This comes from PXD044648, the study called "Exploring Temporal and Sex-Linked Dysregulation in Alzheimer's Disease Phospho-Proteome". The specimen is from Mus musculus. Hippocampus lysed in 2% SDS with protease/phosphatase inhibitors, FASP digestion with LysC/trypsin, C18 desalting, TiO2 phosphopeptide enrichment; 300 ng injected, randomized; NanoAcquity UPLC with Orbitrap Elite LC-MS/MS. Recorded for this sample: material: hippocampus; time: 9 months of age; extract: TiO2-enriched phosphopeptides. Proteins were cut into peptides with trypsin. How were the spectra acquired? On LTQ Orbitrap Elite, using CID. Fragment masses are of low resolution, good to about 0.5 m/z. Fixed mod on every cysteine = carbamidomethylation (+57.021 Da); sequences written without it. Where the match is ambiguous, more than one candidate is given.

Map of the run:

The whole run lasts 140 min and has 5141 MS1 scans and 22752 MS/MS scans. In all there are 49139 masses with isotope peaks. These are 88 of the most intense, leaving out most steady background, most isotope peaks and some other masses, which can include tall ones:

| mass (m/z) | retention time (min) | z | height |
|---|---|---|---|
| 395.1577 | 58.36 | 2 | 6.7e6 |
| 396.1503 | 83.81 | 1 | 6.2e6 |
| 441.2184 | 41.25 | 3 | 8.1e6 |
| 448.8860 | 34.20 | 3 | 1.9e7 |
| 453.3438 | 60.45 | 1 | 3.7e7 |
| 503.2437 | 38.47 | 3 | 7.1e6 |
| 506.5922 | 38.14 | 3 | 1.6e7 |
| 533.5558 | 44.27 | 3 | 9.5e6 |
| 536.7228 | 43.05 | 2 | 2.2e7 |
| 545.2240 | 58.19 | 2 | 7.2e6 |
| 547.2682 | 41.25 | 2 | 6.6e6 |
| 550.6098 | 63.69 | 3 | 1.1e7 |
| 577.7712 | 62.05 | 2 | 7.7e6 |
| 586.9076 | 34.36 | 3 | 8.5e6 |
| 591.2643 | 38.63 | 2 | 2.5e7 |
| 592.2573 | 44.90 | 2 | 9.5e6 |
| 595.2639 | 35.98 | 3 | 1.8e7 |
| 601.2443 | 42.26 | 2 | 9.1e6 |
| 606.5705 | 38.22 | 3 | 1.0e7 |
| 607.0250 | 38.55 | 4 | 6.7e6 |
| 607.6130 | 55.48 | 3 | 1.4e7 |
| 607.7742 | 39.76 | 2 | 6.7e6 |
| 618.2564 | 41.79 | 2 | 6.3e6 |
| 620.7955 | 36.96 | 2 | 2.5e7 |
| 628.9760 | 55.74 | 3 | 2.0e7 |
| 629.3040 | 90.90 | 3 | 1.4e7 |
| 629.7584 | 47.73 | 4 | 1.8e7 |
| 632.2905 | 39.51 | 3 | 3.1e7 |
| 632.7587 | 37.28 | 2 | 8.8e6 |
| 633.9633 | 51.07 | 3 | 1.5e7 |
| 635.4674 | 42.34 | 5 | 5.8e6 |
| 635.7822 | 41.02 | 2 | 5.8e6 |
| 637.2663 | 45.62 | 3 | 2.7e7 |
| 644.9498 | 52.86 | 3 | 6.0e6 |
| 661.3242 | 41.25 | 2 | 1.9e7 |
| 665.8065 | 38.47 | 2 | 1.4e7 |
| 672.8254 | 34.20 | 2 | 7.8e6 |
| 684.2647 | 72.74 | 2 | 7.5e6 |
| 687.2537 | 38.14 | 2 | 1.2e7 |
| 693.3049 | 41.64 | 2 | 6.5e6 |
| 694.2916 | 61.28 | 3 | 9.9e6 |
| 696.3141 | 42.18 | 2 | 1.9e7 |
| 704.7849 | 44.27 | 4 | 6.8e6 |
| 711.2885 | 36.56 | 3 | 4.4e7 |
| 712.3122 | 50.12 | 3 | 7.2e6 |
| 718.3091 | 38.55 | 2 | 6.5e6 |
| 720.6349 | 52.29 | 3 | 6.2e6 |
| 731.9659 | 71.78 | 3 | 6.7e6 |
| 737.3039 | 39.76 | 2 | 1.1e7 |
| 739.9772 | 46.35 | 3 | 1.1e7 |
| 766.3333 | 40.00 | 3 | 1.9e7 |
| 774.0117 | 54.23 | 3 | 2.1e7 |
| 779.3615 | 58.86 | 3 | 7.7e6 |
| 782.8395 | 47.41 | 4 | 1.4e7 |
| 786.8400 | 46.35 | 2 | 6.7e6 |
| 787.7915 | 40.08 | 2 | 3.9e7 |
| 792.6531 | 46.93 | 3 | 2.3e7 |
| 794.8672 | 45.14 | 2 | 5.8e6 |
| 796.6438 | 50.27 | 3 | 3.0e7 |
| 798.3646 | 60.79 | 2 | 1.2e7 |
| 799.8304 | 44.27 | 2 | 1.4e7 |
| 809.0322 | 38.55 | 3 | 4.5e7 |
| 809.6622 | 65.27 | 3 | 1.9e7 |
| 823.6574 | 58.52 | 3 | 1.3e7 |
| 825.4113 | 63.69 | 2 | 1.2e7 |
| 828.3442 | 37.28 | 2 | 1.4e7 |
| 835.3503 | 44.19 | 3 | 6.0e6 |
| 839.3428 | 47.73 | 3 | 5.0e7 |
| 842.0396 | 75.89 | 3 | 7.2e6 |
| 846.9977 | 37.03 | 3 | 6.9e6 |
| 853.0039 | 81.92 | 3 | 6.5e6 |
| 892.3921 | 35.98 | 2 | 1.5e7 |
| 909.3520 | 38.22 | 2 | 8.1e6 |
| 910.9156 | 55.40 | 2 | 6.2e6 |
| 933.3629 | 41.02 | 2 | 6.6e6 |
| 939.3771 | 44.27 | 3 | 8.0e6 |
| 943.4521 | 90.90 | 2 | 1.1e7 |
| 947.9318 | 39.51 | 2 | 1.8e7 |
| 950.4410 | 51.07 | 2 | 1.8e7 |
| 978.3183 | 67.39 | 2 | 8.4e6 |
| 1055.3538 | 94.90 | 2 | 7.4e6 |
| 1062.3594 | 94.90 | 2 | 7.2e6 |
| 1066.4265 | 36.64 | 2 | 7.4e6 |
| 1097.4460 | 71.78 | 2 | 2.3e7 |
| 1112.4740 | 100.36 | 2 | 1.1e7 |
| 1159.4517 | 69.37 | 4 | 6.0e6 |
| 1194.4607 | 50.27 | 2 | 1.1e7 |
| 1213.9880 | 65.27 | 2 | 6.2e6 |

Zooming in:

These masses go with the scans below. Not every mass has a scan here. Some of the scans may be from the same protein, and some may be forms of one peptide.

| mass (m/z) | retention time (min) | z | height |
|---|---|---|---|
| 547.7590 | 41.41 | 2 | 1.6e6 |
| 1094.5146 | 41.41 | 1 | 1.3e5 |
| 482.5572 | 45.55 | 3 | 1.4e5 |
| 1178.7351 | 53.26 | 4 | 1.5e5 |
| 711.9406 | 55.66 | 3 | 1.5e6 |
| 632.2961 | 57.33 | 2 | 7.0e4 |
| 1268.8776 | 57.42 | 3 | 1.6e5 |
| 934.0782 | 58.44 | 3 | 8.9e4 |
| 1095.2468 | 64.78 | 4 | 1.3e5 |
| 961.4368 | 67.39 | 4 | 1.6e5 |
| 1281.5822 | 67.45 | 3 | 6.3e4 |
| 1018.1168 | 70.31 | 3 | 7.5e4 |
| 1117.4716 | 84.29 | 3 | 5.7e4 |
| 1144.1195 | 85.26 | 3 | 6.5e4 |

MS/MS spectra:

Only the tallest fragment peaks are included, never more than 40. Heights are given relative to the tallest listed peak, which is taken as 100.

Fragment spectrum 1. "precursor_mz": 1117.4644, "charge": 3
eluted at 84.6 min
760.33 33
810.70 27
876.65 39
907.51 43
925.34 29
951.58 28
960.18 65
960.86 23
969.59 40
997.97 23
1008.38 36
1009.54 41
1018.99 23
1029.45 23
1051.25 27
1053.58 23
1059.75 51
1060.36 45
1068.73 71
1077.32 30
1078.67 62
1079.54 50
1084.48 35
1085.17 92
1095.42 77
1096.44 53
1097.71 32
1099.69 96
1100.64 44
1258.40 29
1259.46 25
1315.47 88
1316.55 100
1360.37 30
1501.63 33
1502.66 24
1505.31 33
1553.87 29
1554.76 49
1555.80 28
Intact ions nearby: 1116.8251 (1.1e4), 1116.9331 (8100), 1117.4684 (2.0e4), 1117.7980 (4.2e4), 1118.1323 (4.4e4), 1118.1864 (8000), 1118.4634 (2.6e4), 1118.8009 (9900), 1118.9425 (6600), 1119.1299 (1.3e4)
Peak assignments: {"760.33": "y6", "907.51": "y7", "925.34": "b16++", "969.59": "b18-H3PO4++", "997.97": "b19-H3PO4++", "1008.38": "y8", "1029.45": "y18-H3PO4++", "1085.17": "precursor-H3PO4+++", "1095.42": "y9", "1096.44": "y9 isotope", "1258.40": "y10", "1259.46": "y10 isotope", "1315.47": "y11", "1360.37": "b24++", "1501.63": "y13", "1502.66": "y13 isotope", "1505.31": "b27-H3PO4++", "1553.87": "b28-H3PO4++ or b27++"}
Call: ESESSDHPPMVS(+79.97)EEDISVGYSTFQDCLPK (unlikely) / ESESS(+79.97)DHPPMVSEEDISVGYSTFQDCLPK (unlikely) / ESES(+79.97)SDHPPMVSEEDISVGYSTFQDCLPK (unlikely) / ES(+79.97)ESSDHPPMVSEEDISVGYSTFQDCLPK (unlikely)
The peaks do not settle the modification site.
Protein: Ankyrin-2 (Ank2, Q8C8R3)

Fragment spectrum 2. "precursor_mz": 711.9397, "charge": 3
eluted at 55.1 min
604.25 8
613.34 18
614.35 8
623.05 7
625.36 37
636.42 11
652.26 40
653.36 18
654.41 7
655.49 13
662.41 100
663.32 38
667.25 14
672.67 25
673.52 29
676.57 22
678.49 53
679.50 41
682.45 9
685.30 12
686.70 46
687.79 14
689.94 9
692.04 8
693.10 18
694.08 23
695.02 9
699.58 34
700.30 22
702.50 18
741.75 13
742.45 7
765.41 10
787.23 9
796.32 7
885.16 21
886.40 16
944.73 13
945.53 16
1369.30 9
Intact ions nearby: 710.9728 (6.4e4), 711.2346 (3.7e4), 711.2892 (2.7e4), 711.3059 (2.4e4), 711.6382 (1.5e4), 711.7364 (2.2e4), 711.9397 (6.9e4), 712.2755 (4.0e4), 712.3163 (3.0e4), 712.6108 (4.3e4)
Peak assignments: {"625.36": "y11++", "636.42": "b11-H3PO4++", "652.26": "y6", "653.36": "y6 isotope", "685.30": "b11++", "689.94": "y12++", "693.10": "b12-H3PO4++", "741.75": "b12++", "765.41": "y7", "787.23": "b7-H3PO4 or b14-H3PO4++", "885.16": "b7", "945.53": "b17-H3PO4++", "1369.30": "b11"}
Call: ESES(+79.97)DQEPEEEIGMTSEK (unlikely) / ES(+79.97)ESDQEPEEEIGMTSEK (unlikely)
The peaks do not settle the modification site.
Protein: Ankyrin-2 (Ank2, Q8C8R3), if the peptide is right

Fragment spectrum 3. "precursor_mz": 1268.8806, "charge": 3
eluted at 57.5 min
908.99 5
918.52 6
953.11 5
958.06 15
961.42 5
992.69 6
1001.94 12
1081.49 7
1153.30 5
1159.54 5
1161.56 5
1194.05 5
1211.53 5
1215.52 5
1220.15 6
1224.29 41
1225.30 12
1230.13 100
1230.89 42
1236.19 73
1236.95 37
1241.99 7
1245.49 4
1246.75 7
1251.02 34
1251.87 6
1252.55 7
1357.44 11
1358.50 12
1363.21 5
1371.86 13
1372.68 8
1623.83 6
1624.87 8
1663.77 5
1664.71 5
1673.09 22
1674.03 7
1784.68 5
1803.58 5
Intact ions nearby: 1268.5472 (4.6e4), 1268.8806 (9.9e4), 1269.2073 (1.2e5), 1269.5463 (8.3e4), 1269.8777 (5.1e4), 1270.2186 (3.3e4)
Peak assignments: {"958.06": "y18++", "961.42": "y8", "1001.94": "y19++ or y20-H3PO4++", "1161.56": "y10", "1224.29": "b23++", "1236.19": "precursor-H3PO4+++", "1357.44": "y12 or b26-NH3++", "1371.86": "y26++", "1623.83": "y31-H3PO4++", "1663.77": "y31-H2O++", "1673.09": "y31++", "1784.68": "b16-H2O"}
Call: ETTQPETCDGHGCETVSPSNSATPVSLGVQS(+79.97)PEHK picked at isotope +1 (likely) / ETTQPETCDGHGCETVSPSNSAT(+79.97)PVSLGVQSPEHK picked at isotope +1 (unlikely) / ETTQPETCDGHGCETVSPSNSATPVS(+79.97)LGVQSPEHK picked at isotope +1 (unlikely)
The peaks do not settle the modification site.
Protein: Ankyrin-2 (Ank2, Q8C8R3), if the peptide is right

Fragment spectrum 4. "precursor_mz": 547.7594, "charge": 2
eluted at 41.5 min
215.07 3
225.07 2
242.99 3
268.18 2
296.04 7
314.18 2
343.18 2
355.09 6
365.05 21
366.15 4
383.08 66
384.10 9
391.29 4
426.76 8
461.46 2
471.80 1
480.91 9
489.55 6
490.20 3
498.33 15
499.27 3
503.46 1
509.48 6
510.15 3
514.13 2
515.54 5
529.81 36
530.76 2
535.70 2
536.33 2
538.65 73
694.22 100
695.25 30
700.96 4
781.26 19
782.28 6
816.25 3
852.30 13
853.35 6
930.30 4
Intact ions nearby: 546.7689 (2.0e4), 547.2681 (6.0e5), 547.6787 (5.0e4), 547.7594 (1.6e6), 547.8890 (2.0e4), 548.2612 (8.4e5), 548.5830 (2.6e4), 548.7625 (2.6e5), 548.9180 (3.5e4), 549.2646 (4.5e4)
Peak assignments: {"215.07": "a2", "225.07": "b2-H2O", "242.99": "b2", "296.04": "b3-H2O", "343.18": "y3", "383.08": "b4-H2O", "384.10": "b4-H2O isotope", "391.29": "y7++", "426.76": "y8++", "510.15": "y4", "538.65": "precursor-H2O++", "694.22": "y6", "695.25": "y6 isotope", "781.26": "y7", "782.28": "y7 isotope", "852.30": "y8", "853.35": "y8 isotope", "930.30": "b9-H2O"}
Call: EIASPSS(+79.97)PVK (probable)
Protein: Ankyrin-2 (Ank2, Q8C8R3)

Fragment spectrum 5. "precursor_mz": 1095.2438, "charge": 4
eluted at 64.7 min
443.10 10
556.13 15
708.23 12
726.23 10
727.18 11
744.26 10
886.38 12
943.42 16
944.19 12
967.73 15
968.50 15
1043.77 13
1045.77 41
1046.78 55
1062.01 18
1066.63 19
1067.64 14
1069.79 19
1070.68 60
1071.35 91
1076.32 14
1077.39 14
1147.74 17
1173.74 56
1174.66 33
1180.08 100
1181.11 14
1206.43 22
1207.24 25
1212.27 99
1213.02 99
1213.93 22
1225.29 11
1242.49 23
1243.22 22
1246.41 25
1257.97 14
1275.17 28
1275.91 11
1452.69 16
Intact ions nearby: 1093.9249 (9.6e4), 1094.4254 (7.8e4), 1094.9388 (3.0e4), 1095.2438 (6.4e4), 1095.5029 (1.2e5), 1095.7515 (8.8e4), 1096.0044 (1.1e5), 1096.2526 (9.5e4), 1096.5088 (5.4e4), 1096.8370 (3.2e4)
Peak assignments: {"443.10": "b4", "556.13": "b5", "726.23": "b7-H2O", "744.26": "b7", "886.38": "y8", "1046.78": "b29-H3PO4+++", "1070.68": "precursor-H3PO4++++", "1147.74": "y30+++", "1173.74": "y21++", "1180.08": "y31+++", "1212.27": "y32+++", "1242.49": "y11", "1275.17": "y34+++", "1452.69": "y13"}
Call: TPEDISTPPEGT(+79.97)KPCLQTPVTSERGS(+79.97)PIVQEPEEASEPK (unlikely) / TPEDIST(+79.97)PPEGTKPCLQTPVTSERGS(+79.97)PIVQEPEEASEPK (unlikely) / TPEDISTPPEGT(+79.97)KPCLQTPVTSERGSPIVQEPEEAS(+79.97)EPK (unlikely) / TPEDIS(+79.97)TPPEGTKPCLQTPVTSERGS(+79.97)PIVQEPEEASEPK (unlikely)
The peaks do not settle the modification site.
Protein: Ankyrin-2 (Ank2, Q8C8R3), if the peptide is right

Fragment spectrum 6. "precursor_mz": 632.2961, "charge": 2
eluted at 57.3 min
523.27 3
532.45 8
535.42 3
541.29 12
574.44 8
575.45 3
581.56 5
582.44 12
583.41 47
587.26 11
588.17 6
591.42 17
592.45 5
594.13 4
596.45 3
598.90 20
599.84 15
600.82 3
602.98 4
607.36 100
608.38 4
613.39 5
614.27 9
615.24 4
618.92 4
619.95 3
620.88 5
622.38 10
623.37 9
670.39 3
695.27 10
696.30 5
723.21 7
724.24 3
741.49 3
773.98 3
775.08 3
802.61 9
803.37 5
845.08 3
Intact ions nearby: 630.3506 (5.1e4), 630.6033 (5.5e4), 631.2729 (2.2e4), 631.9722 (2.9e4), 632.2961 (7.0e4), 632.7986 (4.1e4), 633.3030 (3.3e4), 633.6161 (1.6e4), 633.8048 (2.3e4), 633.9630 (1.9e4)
Peak assignments: {"541.29": "y5", "583.41": "precursor-H3PO4++", "594.13": "b5", "670.39": "y6", "695.27": "a6", "723.21": "b6", "724.24": "b6 isotope"}
Call: T(+79.97)PDSLEPSPLK (unlikely) / TPDS(+79.97)LEPSPLK (unlikely)
The peaks do not settle the modification site.
Protein: Ankyrin-2 (Ank2, Q8C8R3), if the peptide is right

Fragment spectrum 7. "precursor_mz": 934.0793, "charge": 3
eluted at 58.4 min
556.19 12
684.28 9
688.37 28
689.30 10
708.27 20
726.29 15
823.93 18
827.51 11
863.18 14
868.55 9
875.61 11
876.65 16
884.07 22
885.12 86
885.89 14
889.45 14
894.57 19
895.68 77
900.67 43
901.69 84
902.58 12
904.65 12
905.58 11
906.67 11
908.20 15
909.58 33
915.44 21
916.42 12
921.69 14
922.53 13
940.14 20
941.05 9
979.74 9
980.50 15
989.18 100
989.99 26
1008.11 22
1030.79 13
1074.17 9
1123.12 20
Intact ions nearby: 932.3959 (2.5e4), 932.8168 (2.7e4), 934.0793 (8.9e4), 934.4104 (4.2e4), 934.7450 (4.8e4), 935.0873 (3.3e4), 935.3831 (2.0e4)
Peak assignments: {"556.19": "b5", "688.37": "y6", "689.30": "y6 isotope", "726.29": "b7-H3PO4", "827.51": "y14++", "900.67": "y23+++", "901.69": "precursor-H3PO4+++", "989.18": "y17++", "1008.11": "b18-H3PO4++", "1074.17": "y19-H3PO4++", "1123.12": "y19++"}
Call: TPEDIST(+79.97)PPEGTKPCLQT(+79.97)PVTSER (possible) / TPEDIS(+79.97)TPPEGTKPCLQT(+79.97)PVTSER (unlikely) / T(+79.97)PEDISTPPEGTKPCLQT(+79.97)PVTSER (unlikely)
The peaks do not settle the modification site.
Protein: Ankyrin-2 (Ank2, Q8C8R3)

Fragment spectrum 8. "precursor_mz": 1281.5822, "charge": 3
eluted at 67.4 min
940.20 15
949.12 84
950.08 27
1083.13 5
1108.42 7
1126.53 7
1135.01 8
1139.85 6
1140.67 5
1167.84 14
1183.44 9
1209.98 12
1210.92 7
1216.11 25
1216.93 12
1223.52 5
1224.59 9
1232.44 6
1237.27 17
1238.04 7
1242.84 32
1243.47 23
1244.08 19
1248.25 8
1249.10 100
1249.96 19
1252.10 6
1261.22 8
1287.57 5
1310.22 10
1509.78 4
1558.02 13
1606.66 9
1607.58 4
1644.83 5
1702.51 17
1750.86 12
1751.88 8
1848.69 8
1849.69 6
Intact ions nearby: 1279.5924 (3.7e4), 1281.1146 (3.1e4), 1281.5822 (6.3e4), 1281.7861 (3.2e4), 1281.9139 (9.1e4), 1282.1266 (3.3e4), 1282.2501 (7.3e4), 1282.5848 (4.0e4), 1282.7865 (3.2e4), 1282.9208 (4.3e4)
Peak assignments: {"940.20": "y17-H2O++", "949.12": "y17++", "1083.13": "y19++", "1139.85": "y20++", "1167.84": "y30+++", "1223.52": "b12-H3PO4", "1224.59": "b11", "1249.10": "precursor-H3PO4+++", "1261.22": "y23-H3PO4++", "1287.57": "y11", "1310.22": "y23++", "1644.83": "y28++", "1702.51": "y29++", "1750.86": "y30++", "1848.69": "b17-H3PO4", "1849.69": "b17-H3PO4 isotope"}
Call: ATAVPDS(+79.97)LCKTPEDIST(+79.97)PPEGTKPCLQTPVTSER (unlikely) / ATAVPDSLCKT(+79.97)PEDIST(+79.97)PPEGTKPCLQTPVTSER (unlikely) / ATAVPDS(+79.97)LCKTPEDIS(+79.97)TPPEGTKPCLQTPVTSER (unlikely) / ATAVPDSLCKT(+79.97)PEDIS(+79.97)TPPEGTKPCLQTPVTSER (unlikely)
The peaks do not settle the modification site.
Protein: Ankyrin-2 (Ank2, Q8C8R3), if the peptide is right

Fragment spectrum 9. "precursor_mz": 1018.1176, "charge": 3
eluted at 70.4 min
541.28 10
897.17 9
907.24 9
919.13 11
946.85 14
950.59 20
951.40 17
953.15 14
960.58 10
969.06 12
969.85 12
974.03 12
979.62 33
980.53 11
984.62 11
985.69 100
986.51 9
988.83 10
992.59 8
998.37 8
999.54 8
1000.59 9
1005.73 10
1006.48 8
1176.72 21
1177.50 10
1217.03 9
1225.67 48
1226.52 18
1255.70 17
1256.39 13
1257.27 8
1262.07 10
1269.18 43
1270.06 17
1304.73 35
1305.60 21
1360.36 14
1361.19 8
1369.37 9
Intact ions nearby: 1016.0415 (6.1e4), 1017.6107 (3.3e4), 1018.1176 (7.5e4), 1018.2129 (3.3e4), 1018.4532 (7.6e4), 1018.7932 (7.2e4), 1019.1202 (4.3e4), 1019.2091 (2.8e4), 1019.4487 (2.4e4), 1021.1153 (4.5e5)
Peak assignments: {"541.28": "y5", "897.17": "b17-H3PO4++", "950.59": "y8", "985.69": "precursor-H3PO4+++", "1006.48": "y17++", "1225.67": "y21++", "1255.70": "y23-H3PO4++", "1256.39": "b23-H3PO4++ or b22++", "1269.18": "y22++", "1304.73": "y23++", "1369.37": "y24++"}
Call: DSLEASPVLEDNSSHKT(+79.97)PDS(+79.97)LEPSPLK (unlikely) / DSLEASPVLEDNSS(+79.97)HKTPDS(+79.97)LEPSPLK (unlikely) / DSLEASPVLEDNSSHKT(+79.97)PDSLEPS(+79.97)PLK (unlikely) / DSLEASPVLEDNS(+79.97)SHKTPDS(+79.97)LEPSPLK (unlikely)
The peaks do not settle the modification site.
Protein: Ankyrin-2 (Ank2, Q8C8R3), if the peptide is right

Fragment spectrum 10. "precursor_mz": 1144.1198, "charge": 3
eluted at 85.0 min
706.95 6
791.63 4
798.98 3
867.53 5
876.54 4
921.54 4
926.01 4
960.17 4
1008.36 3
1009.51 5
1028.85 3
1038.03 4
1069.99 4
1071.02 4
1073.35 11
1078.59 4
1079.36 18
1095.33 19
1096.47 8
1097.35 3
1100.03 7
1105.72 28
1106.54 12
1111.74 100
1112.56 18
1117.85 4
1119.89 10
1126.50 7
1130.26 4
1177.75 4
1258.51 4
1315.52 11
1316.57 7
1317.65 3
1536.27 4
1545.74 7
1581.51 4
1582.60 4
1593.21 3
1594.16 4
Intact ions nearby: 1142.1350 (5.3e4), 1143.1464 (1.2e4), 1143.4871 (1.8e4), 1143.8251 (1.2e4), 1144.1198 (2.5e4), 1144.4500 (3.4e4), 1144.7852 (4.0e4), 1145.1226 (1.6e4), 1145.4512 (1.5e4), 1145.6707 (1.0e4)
Peak assignments: {"798.98": "y14-H3PO4++", "876.54": "b16-H3PO4++", "1008.36": "y8", "1009.51": "b18-H3PO4++", "1028.85": "y18-H3PO4++", "1038.03": "b19-H3PO4++", "1079.36": "b10-H3PO4", "1095.33": "y9", "1096.47": "y9 isotope", "1111.74": "precursor-H3PO4+++", "1119.89": "b20-H3PO4++", "1258.51": "y10", "1315.52": "y11", "1316.57": "y11 isotope", "1581.51": "y13", "1582.60": "y13 isotope"}
Call: ES(+79.97)ESSDHPPMVSEEDIS(+79.97)VGYSTFQDCLPK (unlikely) / ESESSDHPPMVS(+79.97)EEDIS(+79.97)VGYSTFQDCLPK (unlikely) / ESES(+79.97)SDHPPMVSEEDIS(+79.97)VGYSTFQDCLPK (unlikely) / ESESS(+79.97)DHPPMVSEEDIS(+79.97)VGYSTFQDCLPK (unlikely)
The peaks do not settle the modification site.
Protein: Ankyrin-2 (Ank2, Q8C8R3), if the peptide is right

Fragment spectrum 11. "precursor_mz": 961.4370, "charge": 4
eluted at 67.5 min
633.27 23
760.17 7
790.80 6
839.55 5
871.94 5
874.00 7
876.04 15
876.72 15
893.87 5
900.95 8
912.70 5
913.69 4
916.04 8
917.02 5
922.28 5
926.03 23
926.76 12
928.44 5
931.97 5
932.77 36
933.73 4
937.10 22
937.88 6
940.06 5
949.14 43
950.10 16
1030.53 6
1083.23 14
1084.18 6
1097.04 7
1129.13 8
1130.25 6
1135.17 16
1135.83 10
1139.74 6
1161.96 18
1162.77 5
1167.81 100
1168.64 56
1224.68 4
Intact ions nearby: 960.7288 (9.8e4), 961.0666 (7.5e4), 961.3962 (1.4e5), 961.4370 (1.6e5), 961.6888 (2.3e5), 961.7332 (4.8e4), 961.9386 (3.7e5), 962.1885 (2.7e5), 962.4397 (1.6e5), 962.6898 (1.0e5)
Peak assignments: {"633.27": "y17+++", "790.80": "b15-H3PO4++", "937.10": "precursor-H3PO4++++", "949.14": "y17++", "1083.23": "y19++", "1135.83": "b20++", "1139.74": "y20++", "1167.81": "y30+++", "1224.68": "b11"}
Call: ATAVPDSLCKT(+79.97)PEDIST(+79.97)PPEGTKPCLQTPVTSER (unlikely) / ATAVPDS(+79.97)LCKTPEDIST(+79.97)PPEGTKPCLQTPVTSER (unlikely) / ATAVPDSLCKT(+79.97)PEDIS(+79.97)TPPEGTKPCLQTPVTSER (unlikely) / AT(+79.97)AVPDSLCKTPEDIST(+79.97)PPEGTKPCLQTPVTSER (unlikely)
The peaks do not settle the modification site.
Protein: Ankyrin-2 (Ank2, Q8C8R3), if the peptide is right

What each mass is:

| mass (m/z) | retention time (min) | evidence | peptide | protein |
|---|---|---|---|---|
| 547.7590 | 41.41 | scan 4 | EIASPSS(+79.97)PVK | Ank2 |
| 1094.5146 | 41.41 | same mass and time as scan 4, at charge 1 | EIASPSS(+79.97)PVK | Ank2 |
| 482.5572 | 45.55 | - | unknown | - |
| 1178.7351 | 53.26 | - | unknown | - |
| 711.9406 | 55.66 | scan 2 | ESES(+79.97)DQEPEEEIGMTSEK (only a guess) | Ank2, if the peptide is right |
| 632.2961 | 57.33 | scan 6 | T(+79.97)PDSLEPSPLK (only a guess) | Ank2, if the peptide is right |
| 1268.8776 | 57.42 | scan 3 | ETTQPETCDGHGCETVSPSNSATPVSLGVQS(+79.97)PEHK picked at isotope +1 (uncertain) | Ank2, if the peptide is right |
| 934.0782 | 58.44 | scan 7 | TPEDIST(+79.97)PPEGTKPCLQT(+79.97)PVTSER (site uncertain) | Ank2 |
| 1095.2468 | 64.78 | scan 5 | TPEDISTPPEGT(+79.97)KPCLQTPVTSERGS(+79.97)PIVQEPEEASEPK (only a guess) | Ank2, if the peptide is right |
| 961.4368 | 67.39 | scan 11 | ATAVPDSLCKT(+79.97)PEDIST(+79.97)PPEGTKPCLQTPVTSER (only a guess) | Ank2, if the peptide is right |
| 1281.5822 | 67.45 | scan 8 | ATAVPDS(+79.97)LCKTPEDIST(+79.97)PPEGTKPCLQTPVTSER (only a guess) | Ank2, if the peptide is right |
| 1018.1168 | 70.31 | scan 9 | DSLEASPVLEDNSSHKT(+79.97)PDS(+79.97)LEPSPLK (only a guess) | Ank2, if the peptide is right |
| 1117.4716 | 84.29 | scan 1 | ESESSDHPPMVS(+79.97)EEDISVGYSTFQDCLPK (site uncertain) | Ank2 |
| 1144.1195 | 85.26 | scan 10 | ES(+79.97)ESSDHPPMVSEEDIS(+79.97)VGYSTFQDCLPK (only a guess) | Ank2, if the peptide is right |

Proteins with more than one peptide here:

- Scans 1, 4 and 7: 3 peptides of Ankyrin-2 (Ank2, Q8C8R3). These scans cover residues 2821-2830, 3653-3681 and 3739-3762 of its 3898 residues. Scans 2, 3, 5, 6, 8, 9, 10 and 11 may belong here too.